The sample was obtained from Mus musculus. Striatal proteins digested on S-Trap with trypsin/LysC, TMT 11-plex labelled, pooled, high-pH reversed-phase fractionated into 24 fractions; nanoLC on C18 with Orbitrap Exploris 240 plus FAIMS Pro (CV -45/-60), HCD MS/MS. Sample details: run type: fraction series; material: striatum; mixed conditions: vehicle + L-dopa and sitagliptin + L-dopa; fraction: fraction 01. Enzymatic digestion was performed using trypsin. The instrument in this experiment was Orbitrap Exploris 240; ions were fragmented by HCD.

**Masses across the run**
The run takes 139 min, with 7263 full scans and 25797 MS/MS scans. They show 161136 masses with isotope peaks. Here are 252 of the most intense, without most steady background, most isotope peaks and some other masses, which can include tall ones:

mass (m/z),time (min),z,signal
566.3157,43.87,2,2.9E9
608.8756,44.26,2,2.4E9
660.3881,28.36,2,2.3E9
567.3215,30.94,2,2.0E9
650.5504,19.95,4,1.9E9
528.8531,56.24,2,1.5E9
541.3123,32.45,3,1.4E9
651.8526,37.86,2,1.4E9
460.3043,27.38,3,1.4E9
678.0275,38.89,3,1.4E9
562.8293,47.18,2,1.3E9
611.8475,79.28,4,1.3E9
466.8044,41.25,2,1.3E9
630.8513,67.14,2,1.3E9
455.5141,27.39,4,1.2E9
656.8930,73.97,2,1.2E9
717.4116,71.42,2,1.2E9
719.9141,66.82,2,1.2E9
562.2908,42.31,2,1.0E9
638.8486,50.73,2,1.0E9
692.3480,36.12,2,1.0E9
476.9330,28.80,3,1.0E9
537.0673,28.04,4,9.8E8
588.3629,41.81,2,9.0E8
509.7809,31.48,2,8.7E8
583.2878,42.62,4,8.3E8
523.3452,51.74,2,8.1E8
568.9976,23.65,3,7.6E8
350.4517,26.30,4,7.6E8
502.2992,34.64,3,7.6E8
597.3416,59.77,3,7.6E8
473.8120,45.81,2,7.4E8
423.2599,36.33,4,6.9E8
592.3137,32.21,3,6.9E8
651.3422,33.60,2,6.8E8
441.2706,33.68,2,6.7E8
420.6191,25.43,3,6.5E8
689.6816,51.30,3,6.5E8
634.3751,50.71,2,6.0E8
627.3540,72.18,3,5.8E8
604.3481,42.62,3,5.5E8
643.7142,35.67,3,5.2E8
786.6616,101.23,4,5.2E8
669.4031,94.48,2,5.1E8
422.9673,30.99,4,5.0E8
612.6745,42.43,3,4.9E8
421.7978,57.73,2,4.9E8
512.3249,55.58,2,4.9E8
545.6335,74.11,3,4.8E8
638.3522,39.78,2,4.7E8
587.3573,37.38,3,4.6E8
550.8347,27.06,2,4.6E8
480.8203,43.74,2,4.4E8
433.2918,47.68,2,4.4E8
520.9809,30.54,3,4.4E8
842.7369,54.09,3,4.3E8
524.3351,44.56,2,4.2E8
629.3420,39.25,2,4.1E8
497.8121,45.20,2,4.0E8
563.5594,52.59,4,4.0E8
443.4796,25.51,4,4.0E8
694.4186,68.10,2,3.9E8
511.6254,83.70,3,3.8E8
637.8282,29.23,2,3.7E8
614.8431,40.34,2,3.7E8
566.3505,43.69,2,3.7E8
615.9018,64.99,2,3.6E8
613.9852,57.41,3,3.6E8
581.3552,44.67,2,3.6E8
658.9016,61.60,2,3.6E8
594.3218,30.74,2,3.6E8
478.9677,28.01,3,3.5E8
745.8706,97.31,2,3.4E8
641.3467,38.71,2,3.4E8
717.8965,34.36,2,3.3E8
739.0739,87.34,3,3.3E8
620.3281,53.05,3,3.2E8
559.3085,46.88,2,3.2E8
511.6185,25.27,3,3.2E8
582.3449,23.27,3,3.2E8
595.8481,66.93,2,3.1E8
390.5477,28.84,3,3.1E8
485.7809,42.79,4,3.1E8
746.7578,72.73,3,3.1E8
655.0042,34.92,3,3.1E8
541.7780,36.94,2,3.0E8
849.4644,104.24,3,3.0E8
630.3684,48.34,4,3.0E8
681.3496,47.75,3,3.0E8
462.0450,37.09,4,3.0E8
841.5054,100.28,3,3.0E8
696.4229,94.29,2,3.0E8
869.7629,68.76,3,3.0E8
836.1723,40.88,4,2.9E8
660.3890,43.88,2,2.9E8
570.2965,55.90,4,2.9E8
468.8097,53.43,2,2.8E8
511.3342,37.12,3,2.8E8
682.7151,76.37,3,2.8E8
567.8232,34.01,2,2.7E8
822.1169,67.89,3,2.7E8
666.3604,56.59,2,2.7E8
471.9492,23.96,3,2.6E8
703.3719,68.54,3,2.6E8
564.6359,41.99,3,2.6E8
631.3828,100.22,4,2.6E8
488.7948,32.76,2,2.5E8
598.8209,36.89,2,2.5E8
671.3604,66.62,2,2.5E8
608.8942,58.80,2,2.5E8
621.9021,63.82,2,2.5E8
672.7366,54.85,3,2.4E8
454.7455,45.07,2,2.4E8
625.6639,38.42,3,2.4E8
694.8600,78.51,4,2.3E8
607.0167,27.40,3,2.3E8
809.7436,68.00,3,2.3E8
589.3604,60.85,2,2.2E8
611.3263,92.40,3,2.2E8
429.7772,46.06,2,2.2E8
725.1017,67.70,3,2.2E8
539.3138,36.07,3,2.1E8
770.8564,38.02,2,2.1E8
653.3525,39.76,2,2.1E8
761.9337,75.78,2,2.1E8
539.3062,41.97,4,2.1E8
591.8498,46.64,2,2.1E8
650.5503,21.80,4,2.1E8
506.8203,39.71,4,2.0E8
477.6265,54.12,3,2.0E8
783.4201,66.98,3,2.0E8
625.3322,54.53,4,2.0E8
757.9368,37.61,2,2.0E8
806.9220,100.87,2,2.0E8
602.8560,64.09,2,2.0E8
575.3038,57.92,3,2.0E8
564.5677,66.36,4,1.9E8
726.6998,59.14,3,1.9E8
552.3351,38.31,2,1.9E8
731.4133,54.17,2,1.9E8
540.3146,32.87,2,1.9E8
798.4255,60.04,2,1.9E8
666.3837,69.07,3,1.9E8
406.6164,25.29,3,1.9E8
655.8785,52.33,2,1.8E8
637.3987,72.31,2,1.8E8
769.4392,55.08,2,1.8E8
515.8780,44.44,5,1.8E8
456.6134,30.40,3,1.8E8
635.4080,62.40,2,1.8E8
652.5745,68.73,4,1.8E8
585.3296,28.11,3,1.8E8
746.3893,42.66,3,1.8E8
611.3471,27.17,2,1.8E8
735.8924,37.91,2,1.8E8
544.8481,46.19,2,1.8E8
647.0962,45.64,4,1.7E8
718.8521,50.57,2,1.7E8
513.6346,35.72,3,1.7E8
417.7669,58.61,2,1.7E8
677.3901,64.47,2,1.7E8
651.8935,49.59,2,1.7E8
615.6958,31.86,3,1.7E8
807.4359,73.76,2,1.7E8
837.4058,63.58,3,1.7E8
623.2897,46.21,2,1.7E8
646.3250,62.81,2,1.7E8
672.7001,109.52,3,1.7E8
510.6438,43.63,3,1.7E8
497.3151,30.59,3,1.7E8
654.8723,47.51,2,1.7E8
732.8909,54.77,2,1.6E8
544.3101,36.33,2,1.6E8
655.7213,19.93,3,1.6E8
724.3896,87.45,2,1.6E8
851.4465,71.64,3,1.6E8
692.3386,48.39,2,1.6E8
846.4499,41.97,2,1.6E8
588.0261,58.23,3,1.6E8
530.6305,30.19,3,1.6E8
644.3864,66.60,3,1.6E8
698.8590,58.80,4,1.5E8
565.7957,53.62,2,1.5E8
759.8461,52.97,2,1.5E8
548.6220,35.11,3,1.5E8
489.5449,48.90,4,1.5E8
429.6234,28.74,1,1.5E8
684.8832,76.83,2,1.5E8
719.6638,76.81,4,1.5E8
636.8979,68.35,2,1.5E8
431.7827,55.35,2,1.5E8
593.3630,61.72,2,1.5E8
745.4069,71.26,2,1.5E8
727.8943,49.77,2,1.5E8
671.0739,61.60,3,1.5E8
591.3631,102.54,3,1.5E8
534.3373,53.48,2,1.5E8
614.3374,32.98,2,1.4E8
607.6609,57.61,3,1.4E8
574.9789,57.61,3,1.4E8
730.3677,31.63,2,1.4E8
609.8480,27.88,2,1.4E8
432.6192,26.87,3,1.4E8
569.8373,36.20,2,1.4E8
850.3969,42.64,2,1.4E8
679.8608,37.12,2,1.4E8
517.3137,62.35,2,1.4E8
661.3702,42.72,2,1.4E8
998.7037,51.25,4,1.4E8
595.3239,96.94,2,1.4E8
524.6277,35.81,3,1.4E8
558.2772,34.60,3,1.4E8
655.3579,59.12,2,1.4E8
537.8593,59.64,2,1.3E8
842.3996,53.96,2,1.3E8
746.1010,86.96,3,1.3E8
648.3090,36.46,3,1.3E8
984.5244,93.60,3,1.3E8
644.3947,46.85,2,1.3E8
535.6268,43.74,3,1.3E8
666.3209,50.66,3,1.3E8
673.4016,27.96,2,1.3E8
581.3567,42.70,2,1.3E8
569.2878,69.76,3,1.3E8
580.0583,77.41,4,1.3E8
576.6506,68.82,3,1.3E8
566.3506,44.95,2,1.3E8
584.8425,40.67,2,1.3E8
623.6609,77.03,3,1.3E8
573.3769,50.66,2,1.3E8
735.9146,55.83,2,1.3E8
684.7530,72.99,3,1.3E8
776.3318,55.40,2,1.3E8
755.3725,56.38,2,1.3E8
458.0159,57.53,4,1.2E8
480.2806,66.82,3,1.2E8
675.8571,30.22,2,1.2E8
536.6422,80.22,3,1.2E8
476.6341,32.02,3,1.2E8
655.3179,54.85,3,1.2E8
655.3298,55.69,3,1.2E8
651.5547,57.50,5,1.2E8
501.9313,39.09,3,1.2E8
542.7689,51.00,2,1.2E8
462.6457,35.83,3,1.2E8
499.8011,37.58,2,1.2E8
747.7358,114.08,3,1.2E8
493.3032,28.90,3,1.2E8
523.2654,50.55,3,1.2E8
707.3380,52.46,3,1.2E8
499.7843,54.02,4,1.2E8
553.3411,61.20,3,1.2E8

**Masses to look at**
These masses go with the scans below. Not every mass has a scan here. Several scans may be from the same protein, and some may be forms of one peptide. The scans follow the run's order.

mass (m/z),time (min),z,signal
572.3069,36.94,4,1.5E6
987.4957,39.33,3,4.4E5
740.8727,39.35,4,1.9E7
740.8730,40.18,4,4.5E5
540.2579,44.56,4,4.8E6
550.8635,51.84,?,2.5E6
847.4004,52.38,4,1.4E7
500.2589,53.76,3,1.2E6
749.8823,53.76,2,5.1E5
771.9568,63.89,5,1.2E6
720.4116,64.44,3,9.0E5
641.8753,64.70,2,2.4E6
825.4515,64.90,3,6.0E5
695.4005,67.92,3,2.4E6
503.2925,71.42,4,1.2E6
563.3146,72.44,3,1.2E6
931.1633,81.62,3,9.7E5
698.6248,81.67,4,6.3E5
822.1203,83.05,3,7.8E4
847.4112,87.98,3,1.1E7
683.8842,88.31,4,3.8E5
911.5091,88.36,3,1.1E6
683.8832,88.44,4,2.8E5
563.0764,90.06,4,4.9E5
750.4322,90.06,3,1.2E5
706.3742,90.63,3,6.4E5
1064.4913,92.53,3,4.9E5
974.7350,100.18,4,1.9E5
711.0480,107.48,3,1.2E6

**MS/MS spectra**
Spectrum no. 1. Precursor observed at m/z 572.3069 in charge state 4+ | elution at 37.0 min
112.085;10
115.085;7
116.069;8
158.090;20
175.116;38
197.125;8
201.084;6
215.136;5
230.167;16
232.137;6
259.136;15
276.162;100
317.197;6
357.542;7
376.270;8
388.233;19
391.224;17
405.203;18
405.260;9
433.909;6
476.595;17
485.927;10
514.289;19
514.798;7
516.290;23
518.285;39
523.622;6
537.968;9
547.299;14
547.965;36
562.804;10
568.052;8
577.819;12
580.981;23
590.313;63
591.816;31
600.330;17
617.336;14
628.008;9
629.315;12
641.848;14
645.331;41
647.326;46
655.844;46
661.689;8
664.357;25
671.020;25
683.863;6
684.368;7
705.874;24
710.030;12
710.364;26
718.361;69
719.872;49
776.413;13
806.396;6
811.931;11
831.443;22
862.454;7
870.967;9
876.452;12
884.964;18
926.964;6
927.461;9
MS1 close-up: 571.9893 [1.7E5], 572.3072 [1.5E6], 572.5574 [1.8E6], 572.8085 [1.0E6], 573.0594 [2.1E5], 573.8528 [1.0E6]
First choice: [TMT6plex]-SAQELRREQQLAEIETR, 99%
Peak annotations:
112.085 → imm. R-NH3
158.090 → y1-NH3
175.116 → y1
201.084 → internal-AE
230.167 → cleaved tag
259.136 → y2-NH3
276.162 → y2
317.197 → b1
357.542 → b7(3+)
388.233 → b2
405.203 → y3
485.927 → b10(3+)
516.290 → b3
518.285 → y4
523.622 → b11(3+)
547.299 → b12(3+)
547.965 → y13(3+)
568.052 → precursor-NH3(4+)
590.313 → b13(3+)
591.816 → b8-NH3(2+)
600.330 → b8(2+)
617.336 → a4
628.008 → b14(3+)
629.315 → y5-H2O
645.331 → b4
647.326 → y5
655.844 → b9-NH3(2+)
664.357 → b9(2+)
671.020 → b15(3+)
718.361 → y6
719.872 → b10-NH3(2+)
776.413 → b11-NH3(2+)
811.931 → b12-NH3(2+)
831.443 → y7
876.452 → b13-NH3(2+)
884.964 → b13(2+)

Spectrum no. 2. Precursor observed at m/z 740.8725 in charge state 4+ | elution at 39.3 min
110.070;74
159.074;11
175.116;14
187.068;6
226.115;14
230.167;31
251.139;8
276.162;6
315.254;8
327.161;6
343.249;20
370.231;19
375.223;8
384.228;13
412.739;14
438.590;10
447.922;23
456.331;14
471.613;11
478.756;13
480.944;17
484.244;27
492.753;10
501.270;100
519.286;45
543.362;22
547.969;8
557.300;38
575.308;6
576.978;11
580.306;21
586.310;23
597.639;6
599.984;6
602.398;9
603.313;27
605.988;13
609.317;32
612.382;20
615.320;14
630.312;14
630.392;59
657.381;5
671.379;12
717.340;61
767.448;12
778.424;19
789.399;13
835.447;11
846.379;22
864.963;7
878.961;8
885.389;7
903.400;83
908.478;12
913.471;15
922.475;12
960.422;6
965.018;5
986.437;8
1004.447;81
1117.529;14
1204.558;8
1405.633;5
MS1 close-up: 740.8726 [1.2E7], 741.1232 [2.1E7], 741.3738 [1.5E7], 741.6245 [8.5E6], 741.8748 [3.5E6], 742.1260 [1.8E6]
First choice: [TMT6plex]-IISSHGC[Carbamidomethyl]K[TMT6plex]VDNSSLTGESEPQTR, 99%
Peak annotations:
110.070 → imm. H
159.074 → internal-TG
175.116 → y1
187.068 → internal-GE
226.115 → internal-PQ
230.167 → cleaved tag
251.139 → y4(2+)
276.162 → y2
315.254 → a1
327.161 → internal-PQT
343.249 → b1
375.223 → b5-H2O(2+)
384.228 → b5(2+)
412.739 → b6(2+)
447.922 → b8(3+)
456.331 → b2
480.944 → b9(3+)
484.244 → y4-NH3
492.753 → b7(2+)
501.270 → y4
519.286 → b10(3+)
543.362 → b3
557.300 → b11(3+)
575.308 → internal-GC[Carbamidomethyl]K[TMT6plex]
586.310 → b12(3+)
602.398 → a4
612.382 → b4-H2O
615.320 → b13(3+)
630.312 → y5
630.392 → b4
671.379 → b8(2+)
717.340 → y6
767.448 → b5
778.424 → b10(2+)
835.447 → b11(2+)
846.379 → y7
878.961 → b12(2+)
885.389 → y8-H2O
903.400 → y8
913.471 → b13-H2O(2+)
922.475 → b13(2+)
986.437 → y9-H2O
1004.447 → y9
1117.529 → y10
1204.558 → y11
1405.633 → y13

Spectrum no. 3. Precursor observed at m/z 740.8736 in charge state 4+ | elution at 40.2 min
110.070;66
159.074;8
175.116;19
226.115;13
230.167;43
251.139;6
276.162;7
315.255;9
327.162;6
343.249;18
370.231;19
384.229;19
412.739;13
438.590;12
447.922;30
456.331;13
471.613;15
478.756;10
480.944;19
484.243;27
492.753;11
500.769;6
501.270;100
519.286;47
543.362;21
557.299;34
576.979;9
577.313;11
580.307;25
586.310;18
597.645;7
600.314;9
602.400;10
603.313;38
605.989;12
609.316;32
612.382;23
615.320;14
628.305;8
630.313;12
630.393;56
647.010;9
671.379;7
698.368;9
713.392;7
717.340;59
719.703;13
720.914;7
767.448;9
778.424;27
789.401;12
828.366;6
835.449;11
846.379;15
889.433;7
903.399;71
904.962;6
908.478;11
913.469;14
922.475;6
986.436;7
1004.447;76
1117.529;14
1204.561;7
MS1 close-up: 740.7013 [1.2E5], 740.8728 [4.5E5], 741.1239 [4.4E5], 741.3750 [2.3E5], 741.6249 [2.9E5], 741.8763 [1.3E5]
The same precursor as scan 2. Shared peaks include scan 2's y4(2+), y5, y6, y7, y8, y9, y10 and y11.
First choice: [TMT6plex]-IISSHGC[Carbamidomethyl]K[TMT6plex]VDNSSLTGESEPQTR, 99%
Peak annotations:
110.070 → imm. H
159.074 → internal-TG
175.116 → y1
226.115 → internal-PQ
230.167 → cleaved tag
251.139 → y4(2+)
276.162 → y2
315.255 → a1
327.162 → internal-PQT
343.249 → b1
384.229 → b5(2+)
412.739 → b6(2+)
447.922 → b8(3+)
456.331 → b2
480.944 → b9(3+)
484.243 → y4-NH3
492.753 → b7(2+)
501.270 → y4
519.286 → b10(3+)
543.362 → b3
557.299 → b11(3+)
586.310 → b12(3+)
602.400 → a4
612.382 → b4-H2O
615.320 → b13(3+)
630.313 → y5
630.393 → b4
671.379 → b8(2+)
717.340 → y6
720.914 → b9(2+)
767.448 → b5
778.424 → b10(2+)
828.366 → y7-H2O
835.449 → b11(2+)
846.379 → y7
903.399 → y8
913.469 → b13-H2O(2+)
922.475 → b13(2+)
986.436 → y9-H2O
1004.447 → y9
1117.529 → y10
1204.561 → y11

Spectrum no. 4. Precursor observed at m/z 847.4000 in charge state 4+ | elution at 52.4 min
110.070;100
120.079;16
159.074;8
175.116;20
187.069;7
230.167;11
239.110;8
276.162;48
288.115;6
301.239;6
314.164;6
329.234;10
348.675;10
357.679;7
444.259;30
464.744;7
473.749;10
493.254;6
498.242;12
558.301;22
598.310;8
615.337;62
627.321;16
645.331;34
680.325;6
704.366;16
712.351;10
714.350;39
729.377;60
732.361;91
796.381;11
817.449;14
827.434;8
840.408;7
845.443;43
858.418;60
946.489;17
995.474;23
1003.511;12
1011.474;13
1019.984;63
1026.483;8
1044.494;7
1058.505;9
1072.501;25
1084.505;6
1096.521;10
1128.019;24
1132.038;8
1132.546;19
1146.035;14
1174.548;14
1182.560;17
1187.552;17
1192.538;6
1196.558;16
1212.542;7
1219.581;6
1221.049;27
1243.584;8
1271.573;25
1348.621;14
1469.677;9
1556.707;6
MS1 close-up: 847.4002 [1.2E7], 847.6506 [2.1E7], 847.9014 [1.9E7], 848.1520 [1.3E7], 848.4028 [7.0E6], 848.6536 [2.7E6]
First choice: [TMT6plex]-VDNSSLTGESEPQTRSPEFTHENPLETR, 99%
Peak annotations:
110.070 → imm. H
120.079 → imm. F
159.074 → internal-TG
175.116 → y1
187.069 → internal-GE
230.167 → cleaved tag
239.110 → internal-TH
276.162 → y2
288.115 → internal-TGE
301.239 → a1
329.234 → b1
444.259 → b2
498.242 → y8(2+)
558.301 → b3
598.310 → y5-NH3
615.337 → y5
627.321 → b4-H2O
645.331 → b4
680.325 → y17(3+)
704.366 → a5
712.351 → y6-NH3
714.350 → b5-H2O
729.377 → y6
732.361 → b5
817.449 → a6
827.434 → b6-H2O
840.408 → y7-H2O
845.443 → b6
858.418 → y7
946.489 → b7
995.474 → y8
1003.511 → b8
1011.474 → y17-NH3(2+)
1019.984 → y17(2+)
1072.501 → b18(2+)
1084.505 → y18(2+)
1096.521 → y9
1128.019 → y19(2+)
1132.546 → b9
1146.035 → b19(2+)
1187.552 → b20-H2O(2+)
1192.538 → y20(2+)
1196.558 → b20(2+)
1212.542 → y21-NH3(2+)
1219.581 → b10
1221.049 → y21(2+)
1243.584 → y10
1271.573 → y22(2+)
1348.621 → b11
1469.677 → y12
1556.707 → y13

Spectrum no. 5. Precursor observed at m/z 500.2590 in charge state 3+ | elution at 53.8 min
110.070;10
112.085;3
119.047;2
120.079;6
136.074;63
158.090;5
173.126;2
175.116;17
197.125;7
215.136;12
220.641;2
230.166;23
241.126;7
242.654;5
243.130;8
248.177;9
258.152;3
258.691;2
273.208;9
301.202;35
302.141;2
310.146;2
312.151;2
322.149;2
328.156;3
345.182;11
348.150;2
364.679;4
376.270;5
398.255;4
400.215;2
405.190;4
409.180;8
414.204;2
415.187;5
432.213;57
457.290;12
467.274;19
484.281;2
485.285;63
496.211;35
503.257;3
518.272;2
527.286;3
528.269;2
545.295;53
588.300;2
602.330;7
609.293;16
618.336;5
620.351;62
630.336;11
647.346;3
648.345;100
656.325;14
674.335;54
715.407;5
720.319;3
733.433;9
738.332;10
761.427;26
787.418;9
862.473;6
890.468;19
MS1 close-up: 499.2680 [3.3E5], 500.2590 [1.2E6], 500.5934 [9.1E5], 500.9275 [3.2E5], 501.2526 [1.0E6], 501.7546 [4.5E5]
First choice: [TMT6plex]-APSYLEISSM[Oxidation]R, 99%
Peak annotations:
112.085 → imm. R-NH3
136.074 → imm. Y
158.090 → y1-NH3
175.116 → y1
215.136 → internal-LE-CO
230.166 → cleaved tag
243.130 → internal-LE
258.152 → y2-CH4SO
273.208 → a1
301.202 → b1
322.149 → y2
345.182 → y3-CH4SO
348.150 → internal-PSY
398.255 → b2
409.180 → y3
432.213 → y4-CH4SO
457.290 → a3
467.274 → b3-H2O
485.285 → b3
496.211 → y4
545.295 → y5-CH4SO
609.293 → y5
620.351 → a4
630.336 → b4-H2O
648.345 → b4
674.335 → y6-CH4SO
720.319 → y6-H2O
733.433 → a5
738.332 → y6
761.427 → b5
787.418 → y7-CH4SO
862.473 → a6
890.468 → b6

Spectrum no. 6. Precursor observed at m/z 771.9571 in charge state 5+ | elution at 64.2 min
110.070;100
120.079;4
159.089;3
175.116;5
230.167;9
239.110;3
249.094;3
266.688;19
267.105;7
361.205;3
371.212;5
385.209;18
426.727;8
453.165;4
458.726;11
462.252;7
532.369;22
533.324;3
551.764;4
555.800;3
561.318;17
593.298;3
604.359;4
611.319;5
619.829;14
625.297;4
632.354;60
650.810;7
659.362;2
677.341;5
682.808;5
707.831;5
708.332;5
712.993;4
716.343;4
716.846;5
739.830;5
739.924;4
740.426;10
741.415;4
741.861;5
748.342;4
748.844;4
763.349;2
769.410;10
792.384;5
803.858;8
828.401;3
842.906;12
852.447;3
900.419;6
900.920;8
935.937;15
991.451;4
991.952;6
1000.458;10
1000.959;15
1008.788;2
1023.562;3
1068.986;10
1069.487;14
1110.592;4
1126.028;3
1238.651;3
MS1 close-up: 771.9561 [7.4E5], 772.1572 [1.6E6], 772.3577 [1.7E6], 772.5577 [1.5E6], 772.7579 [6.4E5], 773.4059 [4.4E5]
First choice: [TMT6plex]-MTVAHM[Oxidation]WFDNQIHEADTTEDQSGATFDK[TMT6plex]R, 99%
Peak annotations:
110.070 → imm. H
120.079 → imm. F
159.089 → imm. W
175.116 → y1
230.167 → cleaved tag
239.110 → internal-HE-CO
249.094 → internal-HE-H2O
266.688 → y2(2+)
267.105 → internal-HE
361.205 → b1
385.209 → b5(2+)
453.165 → internal-HEAD
458.726 → b6(2+)
462.252 → b2
532.369 → y2
533.324 → a3
551.764 → b7(2+)
555.800 → y8(2+)
561.318 → b3
604.359 → a4
611.319 → y9-NH3(2+)
619.829 → y9(2+)
625.297 → b8(2+)
632.354 → b4
677.341 → y10(2+)
682.808 → b9(2+)
712.993 → y17(3+)
739.830 → b10(2+)
741.415 → a5
741.861 → y11(2+)
769.410 → b5
792.384 → y12(2+)
803.858 → b11(2+)
842.906 → y13(2+)
852.447 → b6-CH4SO
900.419 → y14(2+)
900.920 → y14(2+) M+1
935.937 → y15(2+)
991.451 → y16-H2O(2+)
991.952 → y16-NH3(2+)
1000.458 → y16(2+)
1000.959 → y16(2+) M+1
1023.562 → y7
1068.986 → y17(2+)
1069.487 → y17(2+) M+1
1110.592 → y8
1238.651 → y9

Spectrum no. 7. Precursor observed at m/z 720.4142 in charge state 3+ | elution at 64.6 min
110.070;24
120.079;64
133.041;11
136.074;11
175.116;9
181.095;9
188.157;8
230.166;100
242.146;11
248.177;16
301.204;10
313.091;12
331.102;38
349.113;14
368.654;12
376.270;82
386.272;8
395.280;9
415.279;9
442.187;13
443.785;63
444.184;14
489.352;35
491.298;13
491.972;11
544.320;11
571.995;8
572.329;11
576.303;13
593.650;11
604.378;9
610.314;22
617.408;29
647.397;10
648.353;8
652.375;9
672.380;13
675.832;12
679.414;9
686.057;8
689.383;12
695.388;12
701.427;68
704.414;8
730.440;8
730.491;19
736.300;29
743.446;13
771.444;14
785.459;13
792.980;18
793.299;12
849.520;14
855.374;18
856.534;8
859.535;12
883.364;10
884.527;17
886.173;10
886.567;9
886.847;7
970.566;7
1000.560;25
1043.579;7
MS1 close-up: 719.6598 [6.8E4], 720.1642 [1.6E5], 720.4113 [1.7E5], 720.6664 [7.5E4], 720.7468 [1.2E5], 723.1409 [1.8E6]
First choice: C[Carbamidomethyl]STILVQGK[TMT6plex]EIPLDK[TMT6plex], 99%
Peak annotations:
133.041 → a1
230.166 → cleaved tag
331.102 → b3-H2O
349.113 → b3
376.270 → y1
444.184 → b4-H2O
491.298 → y2
544.320 → internal-GK[TMT6plex]E
604.378 → y3
672.380 → internal-QGK[TMT6plex]E
679.414 → y8(2+)
701.427 → y4
743.446 → y9(2+)
792.980 → y10(2+)
849.520 → y11(2+)

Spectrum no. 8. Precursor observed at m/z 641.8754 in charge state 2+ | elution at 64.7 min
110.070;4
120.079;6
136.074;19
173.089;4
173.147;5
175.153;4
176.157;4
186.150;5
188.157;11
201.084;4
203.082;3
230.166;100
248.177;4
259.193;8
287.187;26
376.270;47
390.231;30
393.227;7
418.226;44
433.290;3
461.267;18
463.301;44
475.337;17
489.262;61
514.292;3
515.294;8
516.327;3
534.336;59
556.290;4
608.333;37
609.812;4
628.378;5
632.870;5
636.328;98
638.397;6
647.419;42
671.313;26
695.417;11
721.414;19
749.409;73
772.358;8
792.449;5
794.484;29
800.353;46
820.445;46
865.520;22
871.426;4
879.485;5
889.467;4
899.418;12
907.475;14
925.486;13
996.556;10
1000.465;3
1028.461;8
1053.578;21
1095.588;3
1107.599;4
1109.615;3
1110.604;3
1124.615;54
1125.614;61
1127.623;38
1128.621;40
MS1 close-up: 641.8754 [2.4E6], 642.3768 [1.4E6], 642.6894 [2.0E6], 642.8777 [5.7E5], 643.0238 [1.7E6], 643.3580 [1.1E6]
First choice: [TMT6plex]-GMAFLASK[TMT6plex], 99%
Peak annotations:
120.079 → imm. F
203.082 → internal-MA
230.166 → cleaved tag
259.193 → a1
287.187 → b1
376.270 → y1
390.231 → a2
418.226 → b2
461.267 → a3
463.301 → y2
489.262 → b3
516.327 → y3-H2O
534.336 → y3
608.333 → a4
632.870 → precursor-H2O(2+)
636.328 → b4
647.419 → y4
721.414 → a5
749.409 → b5
792.449 → a6
794.484 → y5
820.445 → b6
865.520 → y6
879.485 → a7
889.467 → b7-H2O
907.475 → b7
996.556 → y7

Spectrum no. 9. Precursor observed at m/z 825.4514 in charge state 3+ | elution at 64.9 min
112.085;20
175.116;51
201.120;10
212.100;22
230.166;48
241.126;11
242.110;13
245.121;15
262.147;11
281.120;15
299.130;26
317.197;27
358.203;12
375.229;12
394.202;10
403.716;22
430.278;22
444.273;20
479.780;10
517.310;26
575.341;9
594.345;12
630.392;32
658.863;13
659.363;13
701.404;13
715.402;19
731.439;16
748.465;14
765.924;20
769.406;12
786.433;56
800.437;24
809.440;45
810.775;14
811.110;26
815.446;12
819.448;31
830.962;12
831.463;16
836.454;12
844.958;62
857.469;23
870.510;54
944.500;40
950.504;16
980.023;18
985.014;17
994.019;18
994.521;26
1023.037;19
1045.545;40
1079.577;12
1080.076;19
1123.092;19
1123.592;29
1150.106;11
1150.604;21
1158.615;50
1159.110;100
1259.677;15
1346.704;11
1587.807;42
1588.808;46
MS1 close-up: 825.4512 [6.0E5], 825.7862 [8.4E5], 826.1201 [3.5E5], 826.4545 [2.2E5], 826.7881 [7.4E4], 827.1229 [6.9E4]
First choice: [TMT6plex]-SISLTRPGSSTLTSAPNSILSR, 99%
Peak annotations:
112.085 → imm. R-NH3
175.116 → y1
201.120 → internal-IS
212.100 → internal-PN
230.166 → cleaved tag
242.110 → internal-PGS
245.121 → y2-NH3
262.147 → y2
281.120 → internal-PNS-H2O
299.130 → internal-PNS
317.197 → b1
358.203 → y3-NH3
375.229 → y3
430.278 → b2
444.273 → b6(2+)
517.310 → b3
575.341 → y5
630.392 → b4
658.863 → b11(2+)
659.363 → b11(2+) M+1
715.402 → b12(2+)
731.439 → b5
765.924 → b13(2+)
769.406 → y7-NH3
786.433 → y7
800.437 → b14-H2O(2+)
809.440 → b14(2+)
819.448 → precursor-H2O(3+)
844.958 → b15(2+)
857.469 → y8
870.510 → b6-NH3
944.500 → y9
950.504 → b17(2+)
985.014 → b18-H2O(2+)
994.019 → b18(2+)
994.521 → b18(2+) M+1
1023.037 → y20(2+)
1045.545 → y10
1079.577 → y21(2+)
1080.076 → y21(2+) M+1
1259.677 → y12
1346.704 → y13
1587.807 → y16
1588.808 → y16 M+1

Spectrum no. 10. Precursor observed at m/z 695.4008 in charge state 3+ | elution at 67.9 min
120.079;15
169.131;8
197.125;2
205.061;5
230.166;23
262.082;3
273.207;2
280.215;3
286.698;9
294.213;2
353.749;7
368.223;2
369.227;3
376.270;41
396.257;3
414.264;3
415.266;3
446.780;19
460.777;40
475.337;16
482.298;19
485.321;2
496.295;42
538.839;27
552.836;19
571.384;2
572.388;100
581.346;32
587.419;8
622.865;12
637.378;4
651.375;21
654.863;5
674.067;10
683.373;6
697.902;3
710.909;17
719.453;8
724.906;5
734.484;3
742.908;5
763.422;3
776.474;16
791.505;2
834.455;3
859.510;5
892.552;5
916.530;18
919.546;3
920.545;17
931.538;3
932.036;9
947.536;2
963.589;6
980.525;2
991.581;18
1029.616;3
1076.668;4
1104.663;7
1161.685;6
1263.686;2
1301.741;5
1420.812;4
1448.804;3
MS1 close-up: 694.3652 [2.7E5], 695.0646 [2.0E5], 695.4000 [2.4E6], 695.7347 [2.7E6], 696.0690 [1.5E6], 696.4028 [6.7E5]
First choice: [TMT6plex]-K[TMT6plex]FGEAIGM[Oxidation]GFPVK[TMT6plex], 99%
Peak annotations:
120.079 → imm. F
169.131 → internal-PV-CO
197.125 → internal-PV
205.061 → internal-GM[Oxidation]
230.166 → cleaved tag
262.082 → internal-GM[Oxidation]G
286.698 → y3(2+)
294.213 → b1(2+)
376.270 → y1
396.257 → b3(2+)
460.777 → b4(2+)
475.337 → y2
496.295 → b5(2+)
552.836 → b6(2+)
572.388 → y3
581.346 → b7(2+)
587.419 → b1
654.863 → b8(2+)
674.067 → precursor-CH4SO(3+)
683.373 → b9(2+)
719.453 → y4
734.484 → b2
776.474 → y5
791.505 → b3
859.510 → y6-CH4SO
892.552 → a4
916.530 → y7-CH4SO
920.545 → b4
963.589 → a5
980.525 → y7
991.581 → b5
1029.616 → y8-CH4SO
1076.668 → a6
1104.663 → b6
1161.685 → b7
1301.741 → b9-CH4SO
1448.804 → b10-CH4SO

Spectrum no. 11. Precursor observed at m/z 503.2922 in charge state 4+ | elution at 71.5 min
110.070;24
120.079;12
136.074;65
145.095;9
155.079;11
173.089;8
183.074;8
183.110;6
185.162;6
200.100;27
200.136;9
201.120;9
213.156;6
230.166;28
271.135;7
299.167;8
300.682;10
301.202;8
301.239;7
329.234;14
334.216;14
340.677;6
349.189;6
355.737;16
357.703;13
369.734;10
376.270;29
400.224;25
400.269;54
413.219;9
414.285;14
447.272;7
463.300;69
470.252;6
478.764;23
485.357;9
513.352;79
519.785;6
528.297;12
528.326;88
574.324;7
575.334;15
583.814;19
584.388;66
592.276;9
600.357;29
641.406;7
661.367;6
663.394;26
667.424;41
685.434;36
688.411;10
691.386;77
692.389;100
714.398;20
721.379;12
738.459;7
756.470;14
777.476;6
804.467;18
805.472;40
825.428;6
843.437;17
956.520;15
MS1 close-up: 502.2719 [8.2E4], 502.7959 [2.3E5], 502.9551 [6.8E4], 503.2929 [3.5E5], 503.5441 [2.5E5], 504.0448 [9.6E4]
First choice: [TMT6plex]-VALATAAQVLENHSK[TMT6plex], 99%
Peak annotations:
110.070 → imm. H
145.095 → internal-AT-CO
155.079 → internal-AT-H2O
173.089 → internal-AT
185.162 → internal-VL-CO
200.100 → internal-AQ
213.156 → internal-VL
230.166 → cleaved tag
271.135 → internal-AAQ
299.167 → internal-AQV
300.682 → y3(2+)
301.239 → a1
329.234 → b1
349.189 → y4-NH3(2+)
357.703 → y4(2+)
376.270 → y1
400.269 → b2
413.219 → y5-H2O(2+)
463.300 → y2
470.252 → y6-NH3(2+)
478.764 → y6(2+)
485.357 → a3
513.352 → b3
519.785 → y7-NH3(2+)
528.297 → y7(2+)
583.814 → y8-NH3(2+)
584.388 → b4
600.357 → y3
667.424 → b5-H2O
685.434 → b5
714.398 → y4
738.459 → b6-H2O
756.470 → b6
825.428 → y5-H2O
843.437 → y5
956.520 → y6

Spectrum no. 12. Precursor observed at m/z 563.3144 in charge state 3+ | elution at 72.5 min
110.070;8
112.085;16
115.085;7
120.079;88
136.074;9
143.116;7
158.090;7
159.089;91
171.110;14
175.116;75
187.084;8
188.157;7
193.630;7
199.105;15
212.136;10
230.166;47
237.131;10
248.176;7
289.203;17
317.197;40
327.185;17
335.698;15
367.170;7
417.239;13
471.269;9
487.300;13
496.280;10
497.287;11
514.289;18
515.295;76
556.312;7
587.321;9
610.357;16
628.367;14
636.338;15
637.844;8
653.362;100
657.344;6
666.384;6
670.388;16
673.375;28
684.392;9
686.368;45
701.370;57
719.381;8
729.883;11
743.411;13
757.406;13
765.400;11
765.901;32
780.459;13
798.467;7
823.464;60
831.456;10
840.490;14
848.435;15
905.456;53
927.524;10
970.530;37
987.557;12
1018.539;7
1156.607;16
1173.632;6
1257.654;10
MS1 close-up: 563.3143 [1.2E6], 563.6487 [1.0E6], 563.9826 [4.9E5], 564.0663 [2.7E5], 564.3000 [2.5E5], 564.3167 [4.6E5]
First choice: [TMT6plex]-SPTWFGIPRLER, 99%
Peak annotations:
112.085 → imm. R-NH3
120.079 → imm. F
143.116 → internal-GI-CO
158.090 → y1-NH3
159.089 → imm. W
171.110 → internal-GI
175.116 → y1
199.105 → internal-PT
230.166 → cleaved tag
289.203 → a1
317.197 → b1
327.185 → y5-NH3(2+)
335.698 → y5(2+)
417.239 → y3
487.300 → a3
496.280 → internal-PRLE
497.287 → b3-H2O
515.295 → b3
556.312 → y4-NH3
587.321 → y9(2+)
637.844 → y10(2+)
653.362 → y5-NH3
670.388 → y5
673.375 → a4
686.368 → y11(2+)
701.370 → b4
757.406 → b11(2+)
823.464 → y7-NH3
840.490 → y7
848.435 → b5
905.456 → b6
970.530 → y8-NH3
987.557 → y8
1018.539 → b7
1156.607 → y9-NH3
1173.632 → y9
1257.654 → y10-NH3

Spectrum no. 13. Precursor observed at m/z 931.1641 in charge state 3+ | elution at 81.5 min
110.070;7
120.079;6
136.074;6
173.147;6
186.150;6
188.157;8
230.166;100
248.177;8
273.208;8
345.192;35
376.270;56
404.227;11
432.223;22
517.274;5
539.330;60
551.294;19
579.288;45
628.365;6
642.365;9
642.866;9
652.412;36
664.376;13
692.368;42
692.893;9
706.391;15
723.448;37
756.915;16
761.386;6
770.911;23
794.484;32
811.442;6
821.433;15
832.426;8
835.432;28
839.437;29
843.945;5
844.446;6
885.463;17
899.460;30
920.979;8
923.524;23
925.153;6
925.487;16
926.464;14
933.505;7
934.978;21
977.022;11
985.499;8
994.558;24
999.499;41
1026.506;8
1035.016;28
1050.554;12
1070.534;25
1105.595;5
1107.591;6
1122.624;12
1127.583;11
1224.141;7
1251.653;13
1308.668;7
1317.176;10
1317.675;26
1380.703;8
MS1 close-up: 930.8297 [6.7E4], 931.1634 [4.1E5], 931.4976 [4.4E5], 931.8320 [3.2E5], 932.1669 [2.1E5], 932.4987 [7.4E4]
First choice: [TMT6plex]-DSFIFSK[TMT6plex]QEEQAEAALYK[TMT6plex], 99%
Peak annotations:
120.079 → imm. F
136.074 → imm. Y
230.166 → cleaved tag
345.192 → b1
376.270 → y1
404.227 → a2
432.223 → b2
539.330 → y2
551.294 → a3
579.288 → b3
642.365 → b7(2+)
642.866 → b7(2+) M+1
652.412 → y3
664.376 → a4
692.368 → b4
706.391 → b8(2+)
723.448 → y4
770.911 → b9(2+)
794.484 → y5
811.442 → a5
821.433 → b5-H2O
835.432 → b10(2+)
839.437 → b5
899.460 → b11(2+)
923.524 → y6
925.153 → precursor-H2O(3+)
925.487 → precursor-NH3(3+)
926.464 → b6
933.505 → y12(2+)
934.978 → b12(2+)
977.022 → y13(2+)
994.558 → y7
999.499 → b13(2+)
1026.506 → b14-NH3(2+)
1035.016 → b14(2+)
1050.554 → y14(2+)
1070.534 → b15(2+)
1105.595 → y8-NH3
1122.624 → y8
1224.141 → y17(2+)
1251.653 → y9
1380.703 → y10

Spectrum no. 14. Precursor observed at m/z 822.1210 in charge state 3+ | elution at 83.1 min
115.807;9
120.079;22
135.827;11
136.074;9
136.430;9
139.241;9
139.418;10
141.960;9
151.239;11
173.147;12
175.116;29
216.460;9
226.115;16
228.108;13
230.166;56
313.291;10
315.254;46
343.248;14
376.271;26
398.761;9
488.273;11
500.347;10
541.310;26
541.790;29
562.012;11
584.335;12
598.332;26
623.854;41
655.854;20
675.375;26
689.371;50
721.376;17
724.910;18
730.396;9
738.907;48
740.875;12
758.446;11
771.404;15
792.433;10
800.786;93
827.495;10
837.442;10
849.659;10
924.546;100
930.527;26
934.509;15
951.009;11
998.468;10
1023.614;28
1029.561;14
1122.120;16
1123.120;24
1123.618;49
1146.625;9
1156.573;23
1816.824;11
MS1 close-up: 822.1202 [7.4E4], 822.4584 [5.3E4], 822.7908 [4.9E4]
First choice: [TMT6plex]-IM[Oxidation]DSFK[TMT6plex]NMVPQQALVIR, 98%
Peak annotations:
120.079 → imm. F
175.116 → y1
230.166 → cleaved tag
315.254 → a1
343.248 → b1
500.347 → y4
541.310 → b3-CH4SO
655.854 → b7(2+)
721.376 → b8(2+)
800.786 → precursor-CH4SO(3+)
827.495 → y7
924.546 → y8
930.527 → y14(2+)
1023.614 → y9

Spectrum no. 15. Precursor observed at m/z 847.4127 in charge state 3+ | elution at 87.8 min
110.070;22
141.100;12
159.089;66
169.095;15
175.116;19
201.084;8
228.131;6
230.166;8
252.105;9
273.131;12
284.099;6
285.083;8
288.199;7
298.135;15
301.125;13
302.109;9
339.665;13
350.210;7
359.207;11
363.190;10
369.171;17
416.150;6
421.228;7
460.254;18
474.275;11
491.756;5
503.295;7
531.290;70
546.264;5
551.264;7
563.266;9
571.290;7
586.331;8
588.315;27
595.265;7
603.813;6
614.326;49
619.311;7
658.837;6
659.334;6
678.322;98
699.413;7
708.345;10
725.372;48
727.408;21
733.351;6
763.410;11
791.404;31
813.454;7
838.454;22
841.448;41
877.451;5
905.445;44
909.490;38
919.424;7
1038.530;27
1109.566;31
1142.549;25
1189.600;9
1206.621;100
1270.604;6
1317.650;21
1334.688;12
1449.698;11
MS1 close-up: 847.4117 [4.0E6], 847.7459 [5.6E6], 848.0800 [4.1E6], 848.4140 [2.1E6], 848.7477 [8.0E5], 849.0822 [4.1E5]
First choice: [TMT6plex]-ETAM[Oxidation]INWDQPAEAIHNWIR, 99%
Peak annotations:
110.070 → imm. H
141.100 → internal-PA-CO
159.089 → imm. W
169.095 → internal-PA
175.116 → y1
201.084 → internal-AE
228.131 → internal-IN
230.166 → cleaved tag
252.105 → internal-HN
273.131 → internal-NW-CO
288.199 → y2
298.135 → internal-PAE
301.125 → internal-NW
302.109 → internal-WD
359.207 → b1
363.190 → y5(2+)
369.171 → internal-PAEA
416.150 → internal-NWD
460.254 → b2
474.275 → y3
503.295 → a3
531.290 → b3
551.264 → internal-IHNW
571.290 → y4-NH3
588.315 → y4
603.813 → y10(2+)
614.326 → b4-CH4SO
619.311 → internal-PAEAIH
658.837 → y11-H2O(2+)
659.334 → y11-NH3(2+)
678.322 → b4
708.345 → y5-NH3
725.372 → y5
727.408 → b5-CH4SO
763.410 → a5
791.404 → b5
838.454 → y6
841.448 → b6-CH4SO
877.451 → a6
905.445 → b6
909.490 → y7
1038.530 → y8
1109.566 → y9
1142.549 → b8-CH4SO
1189.600 → y10-NH3
1206.621 → y10
1270.604 → precursor(2+)
1317.650 → y11-NH3
1449.698 → y12

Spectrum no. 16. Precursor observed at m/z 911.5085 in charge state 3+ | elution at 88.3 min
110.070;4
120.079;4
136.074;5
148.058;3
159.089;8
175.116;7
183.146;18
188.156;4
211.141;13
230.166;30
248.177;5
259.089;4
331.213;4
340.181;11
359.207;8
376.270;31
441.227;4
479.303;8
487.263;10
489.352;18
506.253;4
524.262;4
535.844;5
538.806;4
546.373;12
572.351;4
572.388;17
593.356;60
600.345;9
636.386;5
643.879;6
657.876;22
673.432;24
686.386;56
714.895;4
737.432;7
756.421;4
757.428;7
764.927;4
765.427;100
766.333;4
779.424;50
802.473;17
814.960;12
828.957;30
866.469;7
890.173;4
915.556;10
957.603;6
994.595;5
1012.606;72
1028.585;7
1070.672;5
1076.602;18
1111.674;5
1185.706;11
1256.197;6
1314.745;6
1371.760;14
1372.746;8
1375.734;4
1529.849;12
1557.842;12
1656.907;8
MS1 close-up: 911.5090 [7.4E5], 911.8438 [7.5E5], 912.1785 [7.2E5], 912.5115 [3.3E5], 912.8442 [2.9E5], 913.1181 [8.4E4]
First choice: [TMT6plex]-EQIK[TMT6plex]LDEGWVPLETM[Oxidation]IK[TMT6plex], 99%
Peak annotations:
159.089 → imm. W
183.146 → internal-PL-CO
211.141 → internal-PL
230.166 → cleaved tag
331.213 → a1
340.181 → internal-PLE
359.207 → b1
376.270 → y1
441.227 → internal-PLET
479.303 → b4(2+)
487.263 → b2
489.352 → y2
535.844 → b5(2+)
538.806 → y7(2+)
572.351 → a3
572.388 → y3-CH4SO
593.356 → b6(2+)
600.345 → b3
636.386 → y3
657.876 → b7(2+)
673.432 → y4-CH4SO
686.386 → b8(2+)
737.432 → y4
779.424 → b9(2+)
802.473 → y5-CH4SO
828.957 → b10(2+)
866.469 → y5
890.173 → precursor-CH4SO(3+)
915.556 → y6-CH4SO
957.603 → b4
1012.606 → y7-CH4SO
1070.672 → b5
1076.602 → y7
1111.674 → y8-CH4SO
1185.706 → b6
1314.745 → b7
1371.760 → b8
1529.849 → a9
1557.842 → b9
1656.907 → b10

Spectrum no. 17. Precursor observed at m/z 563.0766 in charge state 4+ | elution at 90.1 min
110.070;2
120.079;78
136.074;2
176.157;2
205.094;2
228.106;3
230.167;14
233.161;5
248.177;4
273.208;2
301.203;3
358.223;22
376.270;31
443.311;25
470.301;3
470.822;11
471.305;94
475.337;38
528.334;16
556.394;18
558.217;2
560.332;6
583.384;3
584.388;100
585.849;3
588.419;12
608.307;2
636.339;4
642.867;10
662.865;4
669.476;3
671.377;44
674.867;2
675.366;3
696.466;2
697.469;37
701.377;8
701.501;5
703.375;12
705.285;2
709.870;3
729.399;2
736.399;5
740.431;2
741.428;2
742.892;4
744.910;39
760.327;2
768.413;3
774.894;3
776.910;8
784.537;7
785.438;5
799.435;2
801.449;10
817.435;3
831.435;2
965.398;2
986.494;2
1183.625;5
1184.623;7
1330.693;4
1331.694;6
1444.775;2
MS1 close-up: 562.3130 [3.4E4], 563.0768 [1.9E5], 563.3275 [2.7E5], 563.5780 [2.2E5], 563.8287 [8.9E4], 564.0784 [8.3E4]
First choice: [TMT6plex]-AGLILFGNDDRM[Oxidation]LLVK[TMT6plex], 99%
Peak annotations:
120.079 → imm. F
205.094 → internal-FG
230.167 → cleaved tag
273.208 → a1
301.203 → b1
358.223 → b2
376.270 → y1
443.311 → a3
471.305 → b3
475.337 → y2
528.334 → y7-CH4SO(2+)
556.394 → a4
560.332 → y7(2+)
584.388 → b4
588.419 → y3
642.867 → y9-CH4SO(2+)
669.476 → a5
671.377 → y10-CH4SO(2+)
674.867 → y9(2+)
675.366 → y9(2+) M+1
697.469 → b5
701.377 → b11(2+)
701.501 → y4
703.375 → y10(2+)
744.910 → y11-CH4SO(2+)
774.894 → b12(2+)
776.910 → y11(2+)
784.537 → y5-CH4SO
831.435 → b13(2+)
1331.694 → y9-NH3

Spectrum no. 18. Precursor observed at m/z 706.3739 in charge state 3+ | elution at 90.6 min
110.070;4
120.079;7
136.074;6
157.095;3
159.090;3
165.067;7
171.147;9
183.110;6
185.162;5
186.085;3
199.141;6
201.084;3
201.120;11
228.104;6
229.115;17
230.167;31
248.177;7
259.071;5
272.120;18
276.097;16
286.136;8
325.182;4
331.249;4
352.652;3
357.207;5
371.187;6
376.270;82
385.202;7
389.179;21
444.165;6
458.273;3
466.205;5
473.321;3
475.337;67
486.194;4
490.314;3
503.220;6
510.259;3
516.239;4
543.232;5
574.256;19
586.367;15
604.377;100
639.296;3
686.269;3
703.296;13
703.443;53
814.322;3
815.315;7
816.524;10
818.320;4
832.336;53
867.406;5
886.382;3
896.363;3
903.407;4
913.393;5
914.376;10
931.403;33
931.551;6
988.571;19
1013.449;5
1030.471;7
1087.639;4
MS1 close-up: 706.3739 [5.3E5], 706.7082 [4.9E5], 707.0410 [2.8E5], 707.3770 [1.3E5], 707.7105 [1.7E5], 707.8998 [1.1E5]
First choice: M[Oxidation]QINAEEVVVGDLVEVK[TMT6plex], 99%
Peak annotations:
157.095 → internal-VG
171.147 → internal-VV-CO
186.085 → internal-NA
199.141 → internal-VV
201.084 → internal-AE
201.120 → internal-EV-CO
229.115 → internal-EV
230.167 → cleaved tag
259.071 → b2-NH3
272.120 → internal-VGD
276.097 → b2
286.136 → internal-GDL
325.182 → b3-CH4SO
371.187 → internal-VVGD
376.270 → y1
385.202 → internal-VGDL
389.179 → b3
444.165 → internal-NAEE
475.337 → y2
486.194 → b4-NH3
503.220 → b4
510.259 → b5-CH4SO
574.256 → b5
586.367 → y3-H2O
604.377 → y3
639.296 → b6-CH4SO
686.269 → b6-NH3
703.296 → b6
703.443 → y4
814.322 → b7-H2O
815.315 → b7-NH3
816.524 → y5
832.336 → b7
867.406 → b8-CH4SO
903.407 → a8
913.393 → b8-H2O
914.376 → b8-NH3
931.403 → b8
931.551 → y6
988.571 → y7
1013.449 → b9-NH3
1030.471 → b9
1087.639 → y8

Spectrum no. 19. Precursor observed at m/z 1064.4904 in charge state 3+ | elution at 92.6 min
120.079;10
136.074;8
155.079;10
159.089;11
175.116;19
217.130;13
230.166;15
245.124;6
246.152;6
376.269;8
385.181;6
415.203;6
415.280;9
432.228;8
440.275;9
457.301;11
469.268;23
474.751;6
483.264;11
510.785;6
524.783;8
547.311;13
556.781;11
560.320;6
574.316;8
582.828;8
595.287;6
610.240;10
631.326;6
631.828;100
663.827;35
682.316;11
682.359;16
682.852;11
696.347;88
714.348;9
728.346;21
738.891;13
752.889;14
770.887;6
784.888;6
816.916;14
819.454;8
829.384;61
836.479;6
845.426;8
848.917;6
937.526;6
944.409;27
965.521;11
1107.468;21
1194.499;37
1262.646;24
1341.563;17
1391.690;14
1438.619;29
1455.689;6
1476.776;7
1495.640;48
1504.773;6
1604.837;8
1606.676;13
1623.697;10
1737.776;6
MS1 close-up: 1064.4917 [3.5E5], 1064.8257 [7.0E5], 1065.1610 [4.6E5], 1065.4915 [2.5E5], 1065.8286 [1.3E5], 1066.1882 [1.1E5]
First choice: [TMT6plex]-ARPPGQEM[Oxidation]VDELQGPFSYDFSYWAR, 99%
Peak annotations:
120.079 → imm. F
136.074 → imm. Y
155.079 → internal-PG
159.089 → imm. W
175.116 → y1
217.130 → internal-PF-CO
230.166 → cleaved tag
245.124 → internal-PF
246.152 → y2
432.228 → y3
440.275 → b2-NH3
457.301 → b2
474.751 → b7-NH3(2+)
483.264 → b7(2+)
556.781 → b8(2+)
595.287 → y4
610.240 → internal-PFSYD
663.827 → b10(2+)
682.316 → y5
728.346 → b11(2+)
784.888 → b12(2+)
819.454 → b6-NH3
829.384 → y6
836.479 → b6
848.917 → b13(2+)
937.526 → a7
944.409 → y7
965.521 → b7
1107.468 → y8
1194.499 → y9
1262.646 → b10-CH4SO
1341.563 → y10
1391.690 → b11-CH4SO
1438.619 → y11
1455.689 → b11
1495.640 → y12
1504.773 → b12-CH4SO
1606.676 → y13-NH3
1623.697 → y13

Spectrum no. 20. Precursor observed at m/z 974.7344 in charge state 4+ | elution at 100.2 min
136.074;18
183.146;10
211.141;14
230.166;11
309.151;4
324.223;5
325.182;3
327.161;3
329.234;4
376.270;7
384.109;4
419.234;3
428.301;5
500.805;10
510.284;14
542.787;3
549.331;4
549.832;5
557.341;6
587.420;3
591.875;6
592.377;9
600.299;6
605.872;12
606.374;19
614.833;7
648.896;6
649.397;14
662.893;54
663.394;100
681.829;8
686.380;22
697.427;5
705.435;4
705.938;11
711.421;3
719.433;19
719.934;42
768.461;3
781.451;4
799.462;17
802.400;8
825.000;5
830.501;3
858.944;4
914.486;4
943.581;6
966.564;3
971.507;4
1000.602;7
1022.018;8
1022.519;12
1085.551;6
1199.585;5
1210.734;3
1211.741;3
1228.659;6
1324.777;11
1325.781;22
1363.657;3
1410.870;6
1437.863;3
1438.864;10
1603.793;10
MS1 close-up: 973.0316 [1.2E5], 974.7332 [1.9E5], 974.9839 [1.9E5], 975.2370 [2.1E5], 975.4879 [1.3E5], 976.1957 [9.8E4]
First choice: [TMT6plex]-VVEEIN[Deamidated]GNNYVYIDPTQLPYDHK[TMT6plex]WEFPR isolated at M+1, 80% or [TMT6plex]-VVEEIN[Deamidated]GNNYVYIDPTQ[Deamidated]LPYDHK[TMT6plex]WEFPR, 10%
The 1 Da shift has two readings: isotope or deamidation.
Peak annotations, taking the likeliest candidate:
136.074 → imm. Y
230.166 → cleaved tag
309.151 → internal-PTQ-H2O
327.161 → internal-PTQ
329.234 → b1
419.234 → y3
428.301 → b2
557.341 → b3
614.833 → y7(2+)
686.380 → b4
781.451 → b5-H2O
799.462 → b5
802.400 → y10(2+)
858.944 → y11(2+)
914.486 → b6
971.507 → b7
1022.018 → y14(2+)
1022.519 → y14(2+) M+1
1085.551 → b8
1199.585 → b9
1228.659 → y7
1603.793 → y10

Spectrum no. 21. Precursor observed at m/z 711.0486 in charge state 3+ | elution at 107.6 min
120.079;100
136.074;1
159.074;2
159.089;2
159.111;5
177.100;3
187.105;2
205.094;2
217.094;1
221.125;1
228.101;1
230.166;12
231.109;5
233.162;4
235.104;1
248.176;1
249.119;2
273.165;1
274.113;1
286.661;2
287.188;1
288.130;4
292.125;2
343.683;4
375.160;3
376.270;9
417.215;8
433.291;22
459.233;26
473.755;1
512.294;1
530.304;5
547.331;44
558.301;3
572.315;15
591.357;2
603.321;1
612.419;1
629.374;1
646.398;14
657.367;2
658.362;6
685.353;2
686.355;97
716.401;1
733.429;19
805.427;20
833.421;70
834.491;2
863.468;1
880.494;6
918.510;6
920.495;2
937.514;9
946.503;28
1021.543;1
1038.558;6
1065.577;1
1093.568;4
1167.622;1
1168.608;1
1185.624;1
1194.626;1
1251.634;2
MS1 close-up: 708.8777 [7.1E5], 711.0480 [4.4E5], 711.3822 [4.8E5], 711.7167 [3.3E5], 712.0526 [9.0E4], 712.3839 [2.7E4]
First choice: [TMT6plex]-GGDINFLFTGFSVNGK[TMT6plex], 99%
Peak annotations:
120.079 → imm. F
159.074 → internal-TG
159.111 → internal-SV-CO
177.100 → internal-GF-CO
187.105 → internal-SV
205.094 → internal-GF
217.094 → internal-FS-H2O
221.125 → internal-FT-CO
230.166 → cleaved tag
231.109 → internal-FT-H2O
235.104 → internal-FS
249.119 → internal-FT
274.113 → internal-GFS-H2O
287.188 → b1
292.125 → internal-GFS
376.270 → y1
433.291 → y2
459.233 → b3
530.304 → y3-NH3
547.331 → y3
558.301 → y13(3+)
572.315 → b4
629.374 → y4-NH3
646.398 → y4
658.362 → a5
686.355 → b5
716.401 → y5-NH3
733.429 → y5
805.427 → a6
833.421 → b6
863.468 → y6-NH3
880.494 → y6
918.510 → a7
920.495 → y7-NH3
937.514 → y7
946.503 → b7
1021.543 → y8-NH3
1038.558 → y8
1065.577 → a8
1093.568 → b8
1167.622 → y9-H2O
1168.608 → y9-NH3
1185.624 → y9
1194.626 → b9
1251.634 → b10

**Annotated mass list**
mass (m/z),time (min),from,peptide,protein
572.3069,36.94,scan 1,[TMT6plex]-SAQELRREQQLAEIETR,Nomo1
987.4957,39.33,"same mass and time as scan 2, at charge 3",[TMT6plex]-IISSHGC[Carbamidomethyl]K[TMT6plex]VDNSSLTGESEPQTR,Atp1a2
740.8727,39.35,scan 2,[TMT6plex]-IISSHGC[Carbamidomethyl]K[TMT6plex]VDNSSLTGESEPQTR,Atp1a2
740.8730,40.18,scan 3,[TMT6plex]-IISSHGC[Carbamidomethyl]K[TMT6plex]VDNSSLTGESEPQTR,Atp1a2
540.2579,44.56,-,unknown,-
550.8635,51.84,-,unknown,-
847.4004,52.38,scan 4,[TMT6plex]-VDNSSLTGESEPQTRSPEFTHENPLETR,Atp1a2
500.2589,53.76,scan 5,[TMT6plex]-APSYLEISSM[Oxidation]R,Gtf2i
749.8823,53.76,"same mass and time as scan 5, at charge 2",[TMT6plex]-APSYLEISSM[Oxidation]R,Gtf2i
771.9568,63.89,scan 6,[TMT6plex]-MTVAHM[Oxidation]WFDNQIHEADTTEDQSGATFDK[TMT6plex]R,Atp1a2
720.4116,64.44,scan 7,C[Carbamidomethyl]STILVQGK[TMT6plex]EIPLDK[TMT6plex],Atp1a2
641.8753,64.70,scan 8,[TMT6plex]-GMAFLASK[TMT6plex],Kit (or a close relative)
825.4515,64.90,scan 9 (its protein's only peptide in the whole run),[TMT6plex]-SISLTRPGSSTLTSAPNSILSR,Plekha2 (rests on one peptide)
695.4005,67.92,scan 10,[TMT6plex]-K[TMT6plex]FGEAIGM[Oxidation]GFPVK[TMT6plex],Gtf2i
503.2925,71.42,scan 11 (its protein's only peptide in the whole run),[TMT6plex]-VALATAAQVLENHSK[TMT6plex],Tbc1d22b (rests on one peptide)
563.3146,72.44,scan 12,[TMT6plex]-SPTWFGIPRLER,Gtf2i
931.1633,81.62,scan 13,[TMT6plex]-DSFIFSK[TMT6plex]QEEQAEAALYK[TMT6plex],Kit
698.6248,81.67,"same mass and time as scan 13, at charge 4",[TMT6plex]-DSFIFSK[TMT6plex]QEEQAEAALYK[TMT6plex],Kit
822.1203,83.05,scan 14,[TMT6plex]-IM[Oxidation]DSFK[TMT6plex]NMVPQQALVIR,Atp1a2
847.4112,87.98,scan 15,[TMT6plex]-ETAM[Oxidation]INWDQPAEAIHNWIR,Aldh1l1
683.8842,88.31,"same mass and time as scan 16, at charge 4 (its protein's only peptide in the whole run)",[TMT6plex]-EQIK[TMT6plex]LDEGWVPLETM[Oxidation]IK[TMT6plex],Ssb (rests on one peptide)
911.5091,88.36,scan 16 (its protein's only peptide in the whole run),[TMT6plex]-EQIK[TMT6plex]LDEGWVPLETM[Oxidation]IK[TMT6plex],Ssb (rests on one peptide)
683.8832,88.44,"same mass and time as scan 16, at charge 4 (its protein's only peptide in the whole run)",[TMT6plex]-EQIK[TMT6plex]LDEGWVPLETM[Oxidation]IK[TMT6plex],Ssb (rests on one peptide)
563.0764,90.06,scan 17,[TMT6plex]-AGLILFGNDDRM[Oxidation]LLVK[TMT6plex],Aldh1l1
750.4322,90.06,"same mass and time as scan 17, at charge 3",[TMT6plex]-AGLILFGNDDRM[Oxidation]LLVK[TMT6plex],Aldh1l1
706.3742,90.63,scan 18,M[Oxidation]QINAEEVVVGDLVEVK[TMT6plex],Atp1a2
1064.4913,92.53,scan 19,[TMT6plex]-ARPPGQEM[Oxidation]VDELQGPFSYDFSYWAR,Nomo1
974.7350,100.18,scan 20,[TMT6plex]-VVEEIN[Deamidated]GNNYVYIDPTQLPYDHK[TMT6plex]WEFPR isolated at M+1 (uncertain),Kit
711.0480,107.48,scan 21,[TMT6plex]-GGDINFLFTGFSVNGK[TMT6plex],Nomo1

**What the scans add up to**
- Scans 1, 19 and 21: 3 peptides of BOS complex subunit NOMO1 (Nomo1, Q6GQT9). These scans cover residues 111-126, 693-709 and 726-750 of its 1214 residues.
- Scans 2, 3, 4, 6, 7, 14 and 18: 6 peptides of Sodium/potassium-transporting ATPase subunit alpha-2 (Atp1a2, Q6PIE5). These scans cover residues 155-171, 176-192, 203-238, 384-412 and 515-529 of its 1020 residues.
- Scans 5, 10 and 12: 3 peptides of General transcription factor II-I (Gtf2i, Q9ESZ8). These scans cover residues 620-631, 879-891 and 917-927 of its 998 residues.
- Scans 8, 13 and 20: 3 peptides of Mast/stem cell growth factor receptor Kit (Kit, P05532). These scans cover residues 562-589, 690-707 and 781-788 of its 979 residues. 1 of the peptides could also come from a close relative.
- Scans 15 and 17: 2 peptides of Cytosolic 10-formyltetrahydrofolate dehydrogenase (Aldh1l1, Q8R0Y6). These scans cover residues 207-225 and 275-290 of its 902 residues.